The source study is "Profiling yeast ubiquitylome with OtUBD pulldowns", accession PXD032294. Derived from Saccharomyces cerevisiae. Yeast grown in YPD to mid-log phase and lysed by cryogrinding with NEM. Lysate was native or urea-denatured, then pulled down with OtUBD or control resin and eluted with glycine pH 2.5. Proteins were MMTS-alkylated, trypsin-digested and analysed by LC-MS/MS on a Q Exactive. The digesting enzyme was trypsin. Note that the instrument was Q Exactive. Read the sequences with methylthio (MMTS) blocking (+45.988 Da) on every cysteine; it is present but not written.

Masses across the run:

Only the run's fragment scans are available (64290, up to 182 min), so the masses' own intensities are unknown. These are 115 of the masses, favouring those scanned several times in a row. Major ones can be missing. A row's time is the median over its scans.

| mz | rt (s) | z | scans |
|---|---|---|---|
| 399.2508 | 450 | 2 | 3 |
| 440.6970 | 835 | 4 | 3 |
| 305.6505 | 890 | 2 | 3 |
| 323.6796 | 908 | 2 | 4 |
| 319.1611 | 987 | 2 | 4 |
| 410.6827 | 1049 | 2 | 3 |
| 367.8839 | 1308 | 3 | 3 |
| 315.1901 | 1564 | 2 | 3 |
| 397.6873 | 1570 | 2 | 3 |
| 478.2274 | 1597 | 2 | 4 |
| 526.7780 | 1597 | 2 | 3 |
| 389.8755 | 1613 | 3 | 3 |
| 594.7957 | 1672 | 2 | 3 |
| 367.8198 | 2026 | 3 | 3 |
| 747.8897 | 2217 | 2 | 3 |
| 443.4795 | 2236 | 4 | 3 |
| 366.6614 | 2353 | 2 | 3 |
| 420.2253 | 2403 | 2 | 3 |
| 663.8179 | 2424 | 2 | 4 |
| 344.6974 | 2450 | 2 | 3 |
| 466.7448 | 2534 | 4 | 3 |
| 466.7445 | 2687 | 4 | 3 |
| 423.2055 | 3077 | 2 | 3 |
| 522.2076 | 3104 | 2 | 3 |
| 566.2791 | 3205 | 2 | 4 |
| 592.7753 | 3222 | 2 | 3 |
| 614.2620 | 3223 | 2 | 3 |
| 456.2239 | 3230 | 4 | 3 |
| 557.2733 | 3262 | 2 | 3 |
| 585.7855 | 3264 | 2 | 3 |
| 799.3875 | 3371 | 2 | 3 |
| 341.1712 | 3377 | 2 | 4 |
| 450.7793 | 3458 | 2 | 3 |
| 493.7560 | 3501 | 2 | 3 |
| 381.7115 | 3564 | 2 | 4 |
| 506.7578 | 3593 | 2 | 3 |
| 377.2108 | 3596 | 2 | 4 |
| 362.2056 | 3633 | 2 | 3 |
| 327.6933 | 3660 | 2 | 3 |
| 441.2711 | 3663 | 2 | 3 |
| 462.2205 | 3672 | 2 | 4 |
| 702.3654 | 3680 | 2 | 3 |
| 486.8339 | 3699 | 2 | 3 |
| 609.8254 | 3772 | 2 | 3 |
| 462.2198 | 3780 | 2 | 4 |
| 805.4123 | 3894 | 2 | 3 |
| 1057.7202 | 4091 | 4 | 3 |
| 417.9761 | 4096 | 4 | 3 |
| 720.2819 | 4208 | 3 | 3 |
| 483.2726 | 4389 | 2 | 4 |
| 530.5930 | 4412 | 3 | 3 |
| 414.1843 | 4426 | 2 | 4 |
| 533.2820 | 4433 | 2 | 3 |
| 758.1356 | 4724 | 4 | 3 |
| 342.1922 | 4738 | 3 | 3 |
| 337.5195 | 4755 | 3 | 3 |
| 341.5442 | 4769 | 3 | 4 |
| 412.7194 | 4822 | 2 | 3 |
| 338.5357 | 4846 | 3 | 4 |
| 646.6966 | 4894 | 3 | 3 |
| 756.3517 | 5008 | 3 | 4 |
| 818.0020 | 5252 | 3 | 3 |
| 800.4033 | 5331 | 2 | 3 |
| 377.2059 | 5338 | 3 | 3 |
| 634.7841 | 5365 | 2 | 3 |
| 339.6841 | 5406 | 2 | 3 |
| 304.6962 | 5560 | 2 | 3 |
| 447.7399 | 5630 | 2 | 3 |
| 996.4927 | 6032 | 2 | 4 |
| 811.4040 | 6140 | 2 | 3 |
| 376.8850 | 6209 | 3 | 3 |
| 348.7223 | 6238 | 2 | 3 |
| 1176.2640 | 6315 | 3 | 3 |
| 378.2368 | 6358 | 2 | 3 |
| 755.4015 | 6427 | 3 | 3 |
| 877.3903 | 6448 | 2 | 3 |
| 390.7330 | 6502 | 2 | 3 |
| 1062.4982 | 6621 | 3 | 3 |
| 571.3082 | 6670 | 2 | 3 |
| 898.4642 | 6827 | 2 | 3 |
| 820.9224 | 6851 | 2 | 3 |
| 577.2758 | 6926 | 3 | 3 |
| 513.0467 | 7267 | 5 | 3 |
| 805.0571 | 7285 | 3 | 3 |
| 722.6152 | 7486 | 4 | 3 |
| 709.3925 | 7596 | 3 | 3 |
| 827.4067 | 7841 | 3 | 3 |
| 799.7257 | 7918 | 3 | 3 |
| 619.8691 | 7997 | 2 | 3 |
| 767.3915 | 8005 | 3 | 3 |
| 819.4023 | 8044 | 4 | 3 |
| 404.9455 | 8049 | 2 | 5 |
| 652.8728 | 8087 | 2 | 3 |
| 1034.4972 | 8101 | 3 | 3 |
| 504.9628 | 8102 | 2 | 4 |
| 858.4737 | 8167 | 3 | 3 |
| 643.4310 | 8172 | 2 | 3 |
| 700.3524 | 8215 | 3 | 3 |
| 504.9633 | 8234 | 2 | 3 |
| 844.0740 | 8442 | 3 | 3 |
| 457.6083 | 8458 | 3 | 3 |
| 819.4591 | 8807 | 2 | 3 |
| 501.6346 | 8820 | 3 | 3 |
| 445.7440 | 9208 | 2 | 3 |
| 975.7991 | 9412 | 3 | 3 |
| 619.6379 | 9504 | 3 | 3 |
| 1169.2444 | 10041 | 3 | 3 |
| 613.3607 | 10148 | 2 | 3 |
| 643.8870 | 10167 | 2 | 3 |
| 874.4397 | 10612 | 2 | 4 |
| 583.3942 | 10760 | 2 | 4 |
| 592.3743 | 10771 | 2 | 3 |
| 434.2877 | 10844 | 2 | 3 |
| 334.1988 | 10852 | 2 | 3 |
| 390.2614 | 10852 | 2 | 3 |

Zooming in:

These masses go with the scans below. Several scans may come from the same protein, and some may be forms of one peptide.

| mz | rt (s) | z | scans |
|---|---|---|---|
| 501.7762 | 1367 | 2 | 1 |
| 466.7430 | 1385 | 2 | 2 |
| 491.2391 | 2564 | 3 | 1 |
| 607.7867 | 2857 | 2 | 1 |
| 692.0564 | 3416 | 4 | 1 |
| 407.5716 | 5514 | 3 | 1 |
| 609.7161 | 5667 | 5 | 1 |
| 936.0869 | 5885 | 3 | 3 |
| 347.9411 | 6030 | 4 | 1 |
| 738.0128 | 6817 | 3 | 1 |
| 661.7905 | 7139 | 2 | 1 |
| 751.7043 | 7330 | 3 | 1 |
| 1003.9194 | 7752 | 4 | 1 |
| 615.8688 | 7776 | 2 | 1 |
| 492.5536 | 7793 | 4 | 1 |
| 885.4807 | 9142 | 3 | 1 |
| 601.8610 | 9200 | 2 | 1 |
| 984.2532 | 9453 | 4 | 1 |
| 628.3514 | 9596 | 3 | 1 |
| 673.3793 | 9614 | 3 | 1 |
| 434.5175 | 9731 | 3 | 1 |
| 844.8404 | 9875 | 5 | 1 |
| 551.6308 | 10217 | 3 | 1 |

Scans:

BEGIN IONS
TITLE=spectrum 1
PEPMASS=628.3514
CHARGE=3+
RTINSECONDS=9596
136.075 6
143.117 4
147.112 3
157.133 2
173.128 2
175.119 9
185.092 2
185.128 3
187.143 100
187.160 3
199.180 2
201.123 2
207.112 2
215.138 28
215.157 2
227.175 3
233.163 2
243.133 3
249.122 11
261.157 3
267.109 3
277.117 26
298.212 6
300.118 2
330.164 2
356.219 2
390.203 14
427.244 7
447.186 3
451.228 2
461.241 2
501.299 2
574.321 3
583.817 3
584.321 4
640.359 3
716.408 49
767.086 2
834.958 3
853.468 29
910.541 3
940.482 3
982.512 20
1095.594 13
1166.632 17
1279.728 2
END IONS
Assigned peaks:
157.133 → internal-LA-CO
173.128 → internal-SI-CO
175.119 → y1
185.092 → internal-PS
185.128 → internal-LA
187.143 → a2
199.180 → internal-LL-CO
201.123 → internal-SI
215.138 → b2
227.175 → internal-LL
233.163 → internal-LF-CO
243.133 → internal-EL
249.122 → internal-FE-CO
261.157 → internal-LF
267.109 → internal-EH
277.117 → internal-FE
298.212 → internal-LLA
356.219 → internal-ELL
390.203 → internal-LFE
427.244 → y7 2+
451.228 → internal-ALEH
583.817 → y10 2+
584.321 → b10 2+
640.359 → y11 2+
716.408 → y6
834.958 → y14 2+
853.468 → y7
982.512 → y8
1095.594 → y9
1166.632 → y10
1279.728 → y11
Call: TLFELLALEHPSIMIR [99%]

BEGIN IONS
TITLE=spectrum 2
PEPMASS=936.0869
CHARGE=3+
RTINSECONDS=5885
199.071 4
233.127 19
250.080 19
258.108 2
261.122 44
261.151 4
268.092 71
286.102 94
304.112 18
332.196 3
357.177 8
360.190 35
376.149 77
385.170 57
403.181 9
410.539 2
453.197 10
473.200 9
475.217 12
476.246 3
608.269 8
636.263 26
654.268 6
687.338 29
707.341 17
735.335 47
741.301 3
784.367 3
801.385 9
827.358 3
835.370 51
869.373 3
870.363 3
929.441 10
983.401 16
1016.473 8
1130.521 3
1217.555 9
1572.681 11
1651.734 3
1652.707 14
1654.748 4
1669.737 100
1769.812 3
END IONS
Assigned peaks:
199.071 → b2-H2O
233.127 → internal-PY-CO
261.122 → internal-PY
261.151 → y2
286.102 → b3-H2O
304.112 → b3
360.190 → internal-VPY
376.149 → internal-PYD
385.170 → b4-H2O
403.181 → b4
453.197 → internal-PPEE
473.200 → internal-PYDP
475.217 → internal-VPYD
476.246 → y4
636.263 → internal-PYDPY
654.268 → internal-PPEESN
687.338 → y6
735.335 → internal-PYDPYV
784.367 → y7-NH3
801.385 → y7
835.370 → y16 2+
929.441 → y9
1016.473 → y10
1130.521 → y11
1217.555 → y12
1572.681 → y15
1651.734 → y16-H2O
1652.707 → y16-NH3
1669.737 → y16
Call: (+42.01)-SSSVPYDPYVPPEESNSGANPNSQNK [90%]

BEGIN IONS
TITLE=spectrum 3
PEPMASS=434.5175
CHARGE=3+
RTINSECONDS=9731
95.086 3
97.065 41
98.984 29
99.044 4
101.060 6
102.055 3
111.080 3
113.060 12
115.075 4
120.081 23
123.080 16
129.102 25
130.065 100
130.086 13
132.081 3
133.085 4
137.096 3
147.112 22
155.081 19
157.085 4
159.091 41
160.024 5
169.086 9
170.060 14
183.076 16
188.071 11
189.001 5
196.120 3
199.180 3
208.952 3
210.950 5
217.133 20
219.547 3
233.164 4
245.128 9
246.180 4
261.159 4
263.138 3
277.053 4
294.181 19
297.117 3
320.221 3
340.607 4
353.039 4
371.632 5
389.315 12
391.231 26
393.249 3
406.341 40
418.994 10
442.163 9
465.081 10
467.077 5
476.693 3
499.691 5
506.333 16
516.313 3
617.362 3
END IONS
Assigned peaks: nothing assigned
Call: unidentified

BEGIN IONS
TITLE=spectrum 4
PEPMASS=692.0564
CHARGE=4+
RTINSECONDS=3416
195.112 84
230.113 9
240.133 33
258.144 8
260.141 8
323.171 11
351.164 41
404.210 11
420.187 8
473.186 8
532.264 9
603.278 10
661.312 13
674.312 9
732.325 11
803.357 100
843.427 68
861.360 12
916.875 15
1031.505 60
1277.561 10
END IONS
Assigned peaks:
258.144 → y2-NH3
260.141 → b2
404.210 → y3
473.186 → internal-DDLE
532.264 → y4
603.278 → b5
661.312 → y5
732.325 → b6
803.357 → b7
861.360 → y14 2+
916.875 → y15-NH3 2+
1277.561 → y10
Call: MKDDLEAIQSNNEEDDEKEQEQK [90%]

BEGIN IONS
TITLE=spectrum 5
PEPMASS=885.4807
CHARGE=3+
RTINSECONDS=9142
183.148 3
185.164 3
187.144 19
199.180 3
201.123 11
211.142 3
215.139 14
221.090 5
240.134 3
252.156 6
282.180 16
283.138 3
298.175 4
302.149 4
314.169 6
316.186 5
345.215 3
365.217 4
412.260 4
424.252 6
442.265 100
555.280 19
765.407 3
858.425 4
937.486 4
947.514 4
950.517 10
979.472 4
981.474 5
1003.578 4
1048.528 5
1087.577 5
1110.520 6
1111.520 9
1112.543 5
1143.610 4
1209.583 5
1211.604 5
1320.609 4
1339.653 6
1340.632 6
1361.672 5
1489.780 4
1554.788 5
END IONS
Assigned peaks:
183.148 → internal-PL-CO
187.144 → internal-LT-CO
201.123 → b2
211.142 → internal-PL
215.139 → internal-LT
282.180 → internal-PAL
298.175 → b3
345.215 → y3
424.252 → y4-H2O
442.265 → y4
947.514 → b10-H2O
950.517 → y17 2+
1003.578 → y9
1143.610 → y21 2+
1489.780 → y13
Call: TVPALTGDPLSIKENDFTSLIPPTK [90%]

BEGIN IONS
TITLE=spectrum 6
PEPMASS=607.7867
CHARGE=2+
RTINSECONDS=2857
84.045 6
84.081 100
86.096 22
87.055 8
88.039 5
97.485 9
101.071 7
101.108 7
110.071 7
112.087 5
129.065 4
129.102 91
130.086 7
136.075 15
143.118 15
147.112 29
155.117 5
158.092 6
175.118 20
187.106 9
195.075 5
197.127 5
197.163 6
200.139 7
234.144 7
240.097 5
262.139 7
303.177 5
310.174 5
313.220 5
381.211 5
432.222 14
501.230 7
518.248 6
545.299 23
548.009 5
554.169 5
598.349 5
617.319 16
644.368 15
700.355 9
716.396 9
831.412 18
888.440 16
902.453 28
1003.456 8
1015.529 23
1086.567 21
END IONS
Assigned peaks:
84.045 → imm(E-H2O)
86.096 → imm(L/I)
87.055 → a1
88.039 → imm(D)
101.071 → imm(Q)
112.087 → imm(R-NH3)
158.092 → y1-NH3
175.118 → y1
195.075 → b2-NH3
303.177 → y2
432.222 → y3
545.299 → y4
554.169 → b5-NH3
644.368 → y5
888.440 → y7
1003.456 → y8
Call: NPDDEVIEQR [99%]
Probable co-eluting peptide: KALADVVQQDK/2 at m/z 607.84, with y1 147.112, b2 200.139, y2 262.139, b3 313.220, b6 598.349, y5 617.319, y7 831.412, y8 902.453, y10 1086.567

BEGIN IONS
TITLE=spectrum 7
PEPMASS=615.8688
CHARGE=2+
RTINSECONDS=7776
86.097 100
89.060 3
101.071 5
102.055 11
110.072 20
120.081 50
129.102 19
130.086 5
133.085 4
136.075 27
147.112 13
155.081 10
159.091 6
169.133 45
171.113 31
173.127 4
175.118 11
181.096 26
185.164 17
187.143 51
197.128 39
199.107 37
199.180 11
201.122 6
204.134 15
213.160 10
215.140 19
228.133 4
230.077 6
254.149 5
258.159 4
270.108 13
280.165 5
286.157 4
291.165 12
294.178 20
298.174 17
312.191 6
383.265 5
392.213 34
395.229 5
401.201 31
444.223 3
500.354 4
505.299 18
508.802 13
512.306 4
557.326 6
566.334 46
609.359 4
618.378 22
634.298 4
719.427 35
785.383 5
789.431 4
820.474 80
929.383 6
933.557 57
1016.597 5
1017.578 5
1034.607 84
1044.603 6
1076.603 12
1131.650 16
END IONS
Assigned peaks:
86.097 → imm(L/I)
129.102 → y1-H2O
130.086 → y1-NH3
147.112 → y1
169.133 → a2
171.113 → internal-PT-CO
181.096 → internal-PT-H2O
187.143 → internal-TL-CO
197.128 → b2
199.107 → internal-PT
204.134 → y2
215.140 → internal-TL
280.165 → b3-H2O
291.165 → y3
294.178 → internal-PTL-H2O
298.174 → b3
312.191 → internal-PTL
392.213 → y4
505.299 → y5
508.802 → y10-H2O 2+
512.306 → b5
557.326 → y11-H2O 2+
566.334 → y11 2+
618.378 → y6
719.427 → y7
820.474 → y8
933.557 → y9
1016.597 → y10-H2O
1017.578 → y10-NH3
1034.607 → y10
1131.650 → y11
Call: VPTLTTLLTSGK [99%]

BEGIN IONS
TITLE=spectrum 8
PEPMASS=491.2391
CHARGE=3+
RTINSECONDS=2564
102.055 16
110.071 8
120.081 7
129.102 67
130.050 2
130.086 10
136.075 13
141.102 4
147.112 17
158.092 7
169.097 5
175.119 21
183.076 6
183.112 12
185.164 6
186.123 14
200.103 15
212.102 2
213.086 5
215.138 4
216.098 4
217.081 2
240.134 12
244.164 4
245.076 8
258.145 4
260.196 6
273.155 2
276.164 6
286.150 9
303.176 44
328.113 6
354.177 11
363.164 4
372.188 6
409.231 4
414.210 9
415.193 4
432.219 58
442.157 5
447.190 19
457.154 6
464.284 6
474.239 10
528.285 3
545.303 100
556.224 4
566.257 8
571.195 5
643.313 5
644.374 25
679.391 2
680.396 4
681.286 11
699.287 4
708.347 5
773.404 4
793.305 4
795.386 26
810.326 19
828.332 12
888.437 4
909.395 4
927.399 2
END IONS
Against scan 6, the neutral mass is about 257.14 Da heavier. Shared peaks include that scan's y1, y2, y3, y4, y5 and y7.
Assigned peaks:
102.055 → a1
158.092 → y1-NH3
175.119 → y1
212.102 → internal-NP
213.086 → internal-PD
217.081 → internal-DE-CO
240.134 → b2-H2O
245.076 → internal-DE
258.145 → b2
273.155 → y4 2+
286.150 → y2-NH3
303.176 → y2
328.113 → internal-PDD
354.177 → b3-H2O
372.188 → b3
414.210 → y3-H2O
415.193 → y3-NH3
432.219 → y3
442.157 → internal-NPDD
457.154 → internal-PDDE
545.303 → y4
556.224 → internal-PDDEV
566.257 → b5-H2O
644.374 → y5
681.286 → b6-H2O
699.287 → b6
773.404 → y6
810.326 → b7-H2O
828.332 → b7
888.437 → y7
909.395 → b8-H2O
927.399 → b8
Call: EKNPDDEVIEQR [99%]

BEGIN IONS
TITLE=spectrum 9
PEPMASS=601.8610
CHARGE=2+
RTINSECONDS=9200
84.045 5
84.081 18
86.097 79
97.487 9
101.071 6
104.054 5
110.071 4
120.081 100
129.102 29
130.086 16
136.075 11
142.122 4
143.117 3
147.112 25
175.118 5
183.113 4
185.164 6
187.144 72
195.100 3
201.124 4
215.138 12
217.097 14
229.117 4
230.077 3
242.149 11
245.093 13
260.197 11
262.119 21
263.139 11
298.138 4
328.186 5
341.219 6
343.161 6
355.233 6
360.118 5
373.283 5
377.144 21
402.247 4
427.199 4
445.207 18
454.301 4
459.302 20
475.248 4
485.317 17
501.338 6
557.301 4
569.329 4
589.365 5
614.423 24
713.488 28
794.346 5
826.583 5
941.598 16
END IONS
Assigned peaks:
84.045 → imm(Q-NH3)
84.081 → imm(K-NH3)
86.097 → imm(L/I)
101.071 → imm(Q)
120.081 → imm(F)
129.102 → y1-H2O
130.086 → y1-NH3
147.112 → y1
201.124 → internal-DL-CO
229.117 → internal-DL
230.077 → internal-ND
242.149 → internal-IQ
245.093 → b2-NH3
260.197 → y2
262.119 → b2
328.186 → internal-DLV
341.219 → internal-VIQ
343.161 → internal-NDL
355.233 → internal-IQL
360.118 → b3-NH3
373.283 → y3
377.144 → b3
454.301 → internal-LVIQ
501.338 → y4
614.423 → y5
713.488 → y6
826.583 → y7
941.598 → y8
Call: FNDLVIQLLK [99%]

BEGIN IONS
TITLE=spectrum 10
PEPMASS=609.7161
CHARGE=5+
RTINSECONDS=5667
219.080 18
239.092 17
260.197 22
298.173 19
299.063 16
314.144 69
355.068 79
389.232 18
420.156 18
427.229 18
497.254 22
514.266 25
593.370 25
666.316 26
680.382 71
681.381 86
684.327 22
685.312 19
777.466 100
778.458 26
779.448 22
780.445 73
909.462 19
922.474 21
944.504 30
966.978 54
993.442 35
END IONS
Assigned peaks:
260.197 → y2
298.173 → internal-SPL
314.144 → b3
389.232 → y7 2+
427.229 → b4
514.266 → b5
593.370 → y5
684.327 → b7-H2O
685.312 → b7-NH3
777.466 → y7
909.462 → y16 2+
966.978 → y17 2+
Call: NAQLSTSPLSLDNTSVHDHIHPSPVHLK [90%]

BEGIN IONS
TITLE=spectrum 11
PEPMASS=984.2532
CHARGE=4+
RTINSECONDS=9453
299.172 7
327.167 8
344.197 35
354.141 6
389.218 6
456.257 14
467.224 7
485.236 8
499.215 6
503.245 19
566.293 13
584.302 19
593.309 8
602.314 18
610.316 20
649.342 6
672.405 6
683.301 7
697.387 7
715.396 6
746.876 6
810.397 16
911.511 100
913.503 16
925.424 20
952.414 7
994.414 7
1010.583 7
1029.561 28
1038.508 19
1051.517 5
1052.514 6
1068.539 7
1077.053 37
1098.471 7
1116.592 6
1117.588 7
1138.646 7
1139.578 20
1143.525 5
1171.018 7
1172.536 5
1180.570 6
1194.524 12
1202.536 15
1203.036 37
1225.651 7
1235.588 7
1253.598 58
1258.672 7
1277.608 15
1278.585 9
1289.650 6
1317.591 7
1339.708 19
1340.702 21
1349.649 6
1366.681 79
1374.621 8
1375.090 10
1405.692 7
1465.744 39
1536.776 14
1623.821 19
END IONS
Assigned peaks:
299.172 → internal-LQG
389.218 → internal-FLQ
456.257 → y7 2+
499.215 → internal-PGSQE
672.405 → b6
911.511 → y7
1010.583 → y8
1068.539 → y19-NH3 2+
1077.053 → y19 2+
1138.646 → y9
1180.570 → b21-H2O 2+
1225.651 → y10
1258.672 → b11
1339.708 → y11
1340.702 → y11 13C
1405.692 → b12
1623.821 → b29 2+
Call: IFLQGLIDDDKM(+15.99)PYIPGSQETTLNSQVPEFLLHR picked at isotope +3 [90%]

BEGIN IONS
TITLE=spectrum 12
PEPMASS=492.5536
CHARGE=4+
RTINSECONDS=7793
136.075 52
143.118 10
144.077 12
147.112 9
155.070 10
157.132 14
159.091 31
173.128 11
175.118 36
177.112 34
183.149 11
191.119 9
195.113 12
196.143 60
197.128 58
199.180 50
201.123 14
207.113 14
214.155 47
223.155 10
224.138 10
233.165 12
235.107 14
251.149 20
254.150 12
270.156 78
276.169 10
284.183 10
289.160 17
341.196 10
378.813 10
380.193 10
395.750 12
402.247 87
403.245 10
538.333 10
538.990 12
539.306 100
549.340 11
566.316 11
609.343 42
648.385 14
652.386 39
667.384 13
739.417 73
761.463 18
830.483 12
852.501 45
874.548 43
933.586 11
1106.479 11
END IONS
Assigned peaks:
173.128 → internal-IS-CO
175.118 → y1
195.113 → internal-PP
201.123 → internal-IS
214.155 → a2
223.155 → internal-IH-CO
224.138 → b2-H2O
251.149 → internal-IH
270.156 → y4 2+
289.160 → y2
395.750 → b7-H2O 2+
402.247 → y3
539.306 → y4
549.340 → b10-H2O 2+
652.386 → y5
739.417 → y6
852.501 → y7
Call: QILISRPPPLLSIHINR [99%]

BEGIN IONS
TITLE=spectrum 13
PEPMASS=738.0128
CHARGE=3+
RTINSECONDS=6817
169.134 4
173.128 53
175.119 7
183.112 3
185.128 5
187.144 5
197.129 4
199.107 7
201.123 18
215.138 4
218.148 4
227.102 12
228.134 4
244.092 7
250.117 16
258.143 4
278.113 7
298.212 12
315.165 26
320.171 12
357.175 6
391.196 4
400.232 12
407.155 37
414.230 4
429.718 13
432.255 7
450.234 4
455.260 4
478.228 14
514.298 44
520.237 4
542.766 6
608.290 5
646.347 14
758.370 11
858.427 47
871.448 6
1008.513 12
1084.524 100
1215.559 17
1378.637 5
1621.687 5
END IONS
Assigned peaks:
173.128 → a2
175.119 → y1
183.112 → b2-H2O
199.107 → internal-PE-CO
201.123 → b2
227.102 → internal-PE
228.134 → internal-LN
244.092 → internal-NE
250.117 → internal-NY-CO
258.143 → internal-KE
278.113 → internal-NY
315.165 → b3
357.175 → internal-INE
391.196 → internal-LNY
407.155 → internal-NEY
429.718 → y7 2+
432.255 → y3
450.234 → a4
478.228 → b4
520.237 → internal-YINE
542.766 → y9 2+
608.290 → y10 2+
646.347 → y5
858.427 → y7
1084.524 → y9
1215.559 → y10
1378.637 → y11
Call: SLNYINEYMPEPDVDKER [99%]

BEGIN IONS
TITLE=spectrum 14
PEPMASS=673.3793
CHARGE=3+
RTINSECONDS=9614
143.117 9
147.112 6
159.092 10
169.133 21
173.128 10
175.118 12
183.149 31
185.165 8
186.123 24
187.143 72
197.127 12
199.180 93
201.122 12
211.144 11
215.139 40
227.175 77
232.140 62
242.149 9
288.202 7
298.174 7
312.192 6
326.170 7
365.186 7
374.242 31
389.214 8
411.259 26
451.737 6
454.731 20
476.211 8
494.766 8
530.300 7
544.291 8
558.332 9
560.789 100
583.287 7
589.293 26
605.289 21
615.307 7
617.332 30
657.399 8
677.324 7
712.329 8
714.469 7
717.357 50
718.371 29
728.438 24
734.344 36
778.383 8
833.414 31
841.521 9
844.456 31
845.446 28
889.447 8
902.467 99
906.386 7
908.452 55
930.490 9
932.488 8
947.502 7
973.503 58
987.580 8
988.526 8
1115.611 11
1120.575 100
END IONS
Assigned peaks:
147.112 → y1
187.143 → a2
197.127 → b2-H2O
215.139 → b2
298.174 → b3-H2O
365.186 → y3
411.259 → b4-H2O
454.731 → y8 2+
583.287 → y5
712.329 → y6
844.456 → y8-CH4SO
908.452 → y8
Call: TITILPITSGLPVEAFAM(+15.99)K [90%]

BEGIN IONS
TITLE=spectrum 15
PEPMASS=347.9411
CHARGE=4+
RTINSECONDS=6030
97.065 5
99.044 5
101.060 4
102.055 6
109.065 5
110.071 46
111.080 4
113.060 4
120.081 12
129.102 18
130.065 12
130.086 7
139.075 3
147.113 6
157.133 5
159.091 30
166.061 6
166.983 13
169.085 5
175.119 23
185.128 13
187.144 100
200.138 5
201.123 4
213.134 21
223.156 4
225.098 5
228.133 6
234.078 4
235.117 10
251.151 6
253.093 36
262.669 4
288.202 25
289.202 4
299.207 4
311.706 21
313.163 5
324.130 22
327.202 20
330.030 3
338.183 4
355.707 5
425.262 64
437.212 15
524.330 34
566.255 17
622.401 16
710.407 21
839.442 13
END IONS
Assigned peaks:
102.055 → imm(E)
110.071 → imm(H)
157.133 → internal-AL-CO
159.091 → imm(W)
175.119 → y1
185.128 → internal-AL
201.123 → a2
213.134 → y3 2+
223.156 → internal-HL-CO
225.098 → internal-DH-CO
251.151 → internal-HL
253.093 → internal-DH
262.669 → y4 2+
288.202 → y2
324.130 → internal-DHA
338.183 → a3
355.707 → y5 2+
425.262 → y3
437.212 → b4
524.330 → y4
710.407 → y5
839.442 → y6
Call: LDHALEWVHLR [99%]

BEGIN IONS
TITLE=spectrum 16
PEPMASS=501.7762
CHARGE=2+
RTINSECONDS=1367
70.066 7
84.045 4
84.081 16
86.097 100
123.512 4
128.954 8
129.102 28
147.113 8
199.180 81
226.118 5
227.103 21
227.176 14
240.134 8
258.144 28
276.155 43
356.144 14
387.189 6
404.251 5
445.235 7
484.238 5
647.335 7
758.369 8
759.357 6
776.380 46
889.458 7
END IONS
Assigned peaks:
84.045 → imm(E-H2O)
84.081 → imm(K-NH3)
86.097 → imm(L/I)
129.102 → y1-H2O
147.113 → y1
199.180 → a2
227.176 → b2
258.144 → y2-H2O
276.155 → y2
404.251 → y3
445.235 → y7 2+
647.335 → y5
758.369 → y6-H2O
759.357 → y6-NH3
776.380 → y6
889.458 → y7
Call: LIEENKEK [99%]

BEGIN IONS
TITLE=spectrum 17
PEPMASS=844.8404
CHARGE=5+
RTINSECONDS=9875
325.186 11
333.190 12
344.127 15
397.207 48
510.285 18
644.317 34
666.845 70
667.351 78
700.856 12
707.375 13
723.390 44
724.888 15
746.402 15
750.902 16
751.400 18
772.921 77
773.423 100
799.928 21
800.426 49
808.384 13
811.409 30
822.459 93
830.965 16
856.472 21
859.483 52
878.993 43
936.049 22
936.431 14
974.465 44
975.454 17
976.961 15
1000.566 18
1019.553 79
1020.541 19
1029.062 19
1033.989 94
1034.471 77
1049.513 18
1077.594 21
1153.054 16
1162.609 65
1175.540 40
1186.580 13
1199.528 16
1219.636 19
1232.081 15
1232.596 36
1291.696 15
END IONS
Assigned peaks: nothing assigned
Call: not identified

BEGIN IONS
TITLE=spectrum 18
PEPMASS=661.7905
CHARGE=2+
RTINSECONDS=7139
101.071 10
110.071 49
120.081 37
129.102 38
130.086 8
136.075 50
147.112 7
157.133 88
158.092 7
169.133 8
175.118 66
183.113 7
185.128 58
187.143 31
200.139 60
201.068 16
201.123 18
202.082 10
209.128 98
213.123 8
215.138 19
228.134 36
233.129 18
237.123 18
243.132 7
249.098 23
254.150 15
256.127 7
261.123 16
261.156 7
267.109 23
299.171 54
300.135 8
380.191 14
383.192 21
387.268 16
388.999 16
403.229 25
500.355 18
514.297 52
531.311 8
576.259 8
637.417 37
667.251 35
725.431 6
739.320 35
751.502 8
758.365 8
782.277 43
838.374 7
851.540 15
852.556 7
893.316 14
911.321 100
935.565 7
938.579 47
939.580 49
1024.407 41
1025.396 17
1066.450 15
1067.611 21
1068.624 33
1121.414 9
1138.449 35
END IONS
Assigned peaks:
157.133 → a2
158.092 → y1-NH3
175.118 → y1
185.128 → b2
299.171 → b3
403.229 → y3
667.251 → y5
782.277 → y6
893.316 → y7-H2O
911.321 → y7
1024.407 → y8
1121.414 → y9-NH3
1138.449 → y9
Call: ALNIEDCDLDR [99%]

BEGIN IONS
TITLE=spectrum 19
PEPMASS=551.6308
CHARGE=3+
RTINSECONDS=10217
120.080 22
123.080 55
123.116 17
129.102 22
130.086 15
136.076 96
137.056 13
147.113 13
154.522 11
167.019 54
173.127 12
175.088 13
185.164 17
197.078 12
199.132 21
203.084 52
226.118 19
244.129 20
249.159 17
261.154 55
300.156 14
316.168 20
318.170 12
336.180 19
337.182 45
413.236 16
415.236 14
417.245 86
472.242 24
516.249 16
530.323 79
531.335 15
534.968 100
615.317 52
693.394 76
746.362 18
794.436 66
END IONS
Assigned peaks:
129.102 → y1-H2O
130.086 → y1-NH3
136.076 → imm(Y)
147.113 → y1
175.088 → a2
203.084 → b2
244.129 → y2-NH3
261.154 → y2
300.156 → internal-VEA
316.168 → b3
413.236 → internal-ALVE
415.236 → b4
417.245 → y4
530.323 → y5
615.317 → b6
693.394 → y6
746.362 → b7
794.436 → y7
Call: MALVEAMLTYLGVNK [99%]

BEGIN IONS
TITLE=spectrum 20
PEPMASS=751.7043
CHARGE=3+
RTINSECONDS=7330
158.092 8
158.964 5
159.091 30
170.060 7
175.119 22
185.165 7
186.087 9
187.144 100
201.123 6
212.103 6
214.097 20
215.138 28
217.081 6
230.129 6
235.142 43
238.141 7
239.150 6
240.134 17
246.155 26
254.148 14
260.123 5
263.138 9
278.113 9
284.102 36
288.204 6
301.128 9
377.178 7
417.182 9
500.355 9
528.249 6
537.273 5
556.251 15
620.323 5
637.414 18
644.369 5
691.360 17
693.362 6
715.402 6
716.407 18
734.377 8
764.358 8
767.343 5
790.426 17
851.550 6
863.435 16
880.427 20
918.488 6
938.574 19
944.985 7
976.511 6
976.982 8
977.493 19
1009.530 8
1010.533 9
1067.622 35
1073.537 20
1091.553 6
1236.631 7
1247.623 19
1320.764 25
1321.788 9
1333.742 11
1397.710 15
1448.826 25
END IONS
Assigned peaks:
158.092 → y1-NH3
159.091 → imm(W)
175.119 → y1
284.102 → b2-NH3
301.128 → b2
537.273 → y9 2+
644.369 → y5
715.402 → y6
944.985 → y17-CH4SO 2+
976.982 → y17 2+
1073.537 → y9
1397.710 → y12
Call: WNPFSSHPNIPNM(+15.99)AEIQVR [90%]

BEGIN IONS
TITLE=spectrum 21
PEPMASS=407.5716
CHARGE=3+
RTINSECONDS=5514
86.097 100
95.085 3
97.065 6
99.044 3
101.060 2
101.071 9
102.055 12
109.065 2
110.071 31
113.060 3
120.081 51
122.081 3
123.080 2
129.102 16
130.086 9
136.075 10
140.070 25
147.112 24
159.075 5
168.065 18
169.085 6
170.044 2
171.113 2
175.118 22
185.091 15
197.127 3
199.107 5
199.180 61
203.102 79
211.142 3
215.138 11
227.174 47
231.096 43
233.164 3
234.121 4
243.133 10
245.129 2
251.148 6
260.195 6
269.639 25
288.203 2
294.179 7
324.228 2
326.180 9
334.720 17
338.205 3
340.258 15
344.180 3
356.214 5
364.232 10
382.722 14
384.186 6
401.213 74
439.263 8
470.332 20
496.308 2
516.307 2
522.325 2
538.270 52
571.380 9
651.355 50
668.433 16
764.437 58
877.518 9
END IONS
Assigned peaks:
86.097 → imm(L/I)
102.055 → imm(E)
110.071 → imm(H)
175.118 → y1
199.180 → internal-LI-CO
203.102 → a2
215.138 → internal-EL-CO
227.174 → internal-LI
231.096 → b2
243.133 → internal-EL
251.148 → internal-LH
269.639 → y4 2+
326.180 → y5 2+
338.205 → internal-ELI-H2O
340.258 → internal-LIL
344.180 → b3
356.214 → internal-ELI
364.232 → internal-LLH
382.722 → y6 2+
384.186 → y3-NH3
401.213 → y3
439.263 → y7 2+
538.270 → y4
651.355 → y5
764.437 → y6
877.518 → y7
Call: TELILLHPER [99%]

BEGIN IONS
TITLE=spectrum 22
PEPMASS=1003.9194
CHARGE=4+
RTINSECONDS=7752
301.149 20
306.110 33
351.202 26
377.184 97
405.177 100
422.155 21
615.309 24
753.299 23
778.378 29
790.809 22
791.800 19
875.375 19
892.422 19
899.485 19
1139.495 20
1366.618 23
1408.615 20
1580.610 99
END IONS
Assigned peaks:
306.110 → b3
351.202 → y3
377.184 → a4
405.177 → b4
422.155 → internal-YEE
615.309 → b6
753.299 → y7
778.378 → b7
790.809 → y14 2+
892.422 → b8
1580.610 → y14
Call: TM(+15.99)GVPLYNASNDQIGGDVYEEYPDDDTHFGDDDFGK [60%]; or other [40%]

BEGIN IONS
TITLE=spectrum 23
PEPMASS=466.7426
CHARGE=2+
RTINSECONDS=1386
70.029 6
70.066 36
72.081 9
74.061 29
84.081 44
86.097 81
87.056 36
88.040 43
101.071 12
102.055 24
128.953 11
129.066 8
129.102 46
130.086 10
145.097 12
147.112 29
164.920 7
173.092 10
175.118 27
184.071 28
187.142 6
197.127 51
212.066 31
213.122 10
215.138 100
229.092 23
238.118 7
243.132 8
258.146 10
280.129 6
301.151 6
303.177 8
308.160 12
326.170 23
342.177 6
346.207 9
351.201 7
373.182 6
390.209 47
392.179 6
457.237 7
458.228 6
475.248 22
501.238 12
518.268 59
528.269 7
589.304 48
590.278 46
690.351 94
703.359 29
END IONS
Assigned peaks:
74.061 → imm(T)
86.097 → imm(L/I)
101.071 → imm(Q)
102.055 → a1
145.097 → internal-TA-CO
173.092 → internal-TA
175.118 → y1
215.138 → a2
243.132 → b2
301.151 → internal-TAQ
303.177 → y2
326.170 → b3-H2O
373.182 → y3-NH3
390.209 → y3
458.228 → parent-NH3 2+
501.238 → y4-NH3
518.268 → y4
589.304 → y5
690.351 → y6
Call: EITAQSQR [99%]

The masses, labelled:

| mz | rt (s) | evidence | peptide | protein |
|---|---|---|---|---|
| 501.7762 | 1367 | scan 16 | LIEENKEK | CPR7 |
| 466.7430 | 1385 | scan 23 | EITAQSQR | GGA1 |
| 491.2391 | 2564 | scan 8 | EKNPDDEVIEQR | CPR7 |
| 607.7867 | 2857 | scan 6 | NPDDEVIEQR | CPR7 |
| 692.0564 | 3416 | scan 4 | MKDDLEAIQSNNEEDDEKEQEQK | UBP1 |
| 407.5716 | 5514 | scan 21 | TELILLHPER | NTE1 |
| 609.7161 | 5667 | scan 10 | NAQLSTSPLSLDNTSVHDHIHPSPVHLK | NTE1 |
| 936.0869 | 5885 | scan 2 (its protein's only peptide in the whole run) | (+42.01)-SSSVPYDPYVPPEESNSGANPNSQNK | SNC2 (rests on one peptide) |
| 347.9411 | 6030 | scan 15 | LDHALEWVHLR | NTE1 |
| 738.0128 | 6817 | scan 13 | SLNYINEYMPEPDVDKER | CPR7 |
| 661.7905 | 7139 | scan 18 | ALNIEDCDLDR | FET5 |
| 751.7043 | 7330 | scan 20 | WNPFSSHPNIPNM(+15.99)AEIQVR | NTE1 |
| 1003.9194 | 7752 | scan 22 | TM(+15.99)GVPLYNASNDQIGGDVYEEYPDDDTHFGDDDFGK (uncertain) | CPR7, if the peptide is right |
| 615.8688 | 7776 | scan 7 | VPTLTTLLTSGK | FET5 |
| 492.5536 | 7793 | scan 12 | QILISRPPPLLSIHINR | UBP1 |
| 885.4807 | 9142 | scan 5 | TVPALTGDPLSIKENDFTSLIPPTK | NTE1 |
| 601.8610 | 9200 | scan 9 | FNDLVIQLLK | GGA1 |
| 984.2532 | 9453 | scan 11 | IFLQGLIDDDKM(+15.99)PYIPGSQETTLNSQVPEFLLHR picked at isotope +3 | NTE1 |
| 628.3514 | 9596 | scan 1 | TLFELLALEHPSIMIR | NTE1 |
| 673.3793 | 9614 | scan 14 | TITILPITSGLPVEAFAM(+15.99)K | NTE1 |
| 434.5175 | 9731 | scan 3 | unassigned | - |
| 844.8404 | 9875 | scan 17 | unassigned | - |
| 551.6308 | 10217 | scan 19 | MALVEAMLTYLGVNK | NTE1 |

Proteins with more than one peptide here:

- Scans 1, 5, 10, 11, 14, 15, 19, 20 and 21: 9 peptides of Lysophospholipase NTE1 (NTE1, Q04958). These scans cover residues 639-666, 695-709, 955-965, 1051-1066, 1080-1104, 1127-1145, 1248-1257, 1574-1592 and 1642-1675 of its 1679 residues.
- Scans 4 and 12: 2 peptides of Ubiquitin carboxyl-terminal hydrolase 1 (UBP1, P25037). These scans cover residues 460-476 and 746-768 of its 809 residues.
- Scans 6, 8, 13 and 16: 4 peptides of Peptidyl-prolyl cis-trans isomerase CYP7 (CPR7, P47103). These scans cover residues 266-283, 358-369 and 376-383 of its 393 residues. Scan 22 may belong here too.
- Scans 7 and 18: 2 peptides of Iron transport multicopper oxidase FET5 (FET5, P43561). These scans cover residues 311-321 and 372-383 of its 622 residues.
- Scans 9 and 23: 2 peptides of ADP-ribosylation factor-binding protein GGA1 (GGA1, Q06336). These scans cover residues 301-310 and 437-444 of its 557 residues.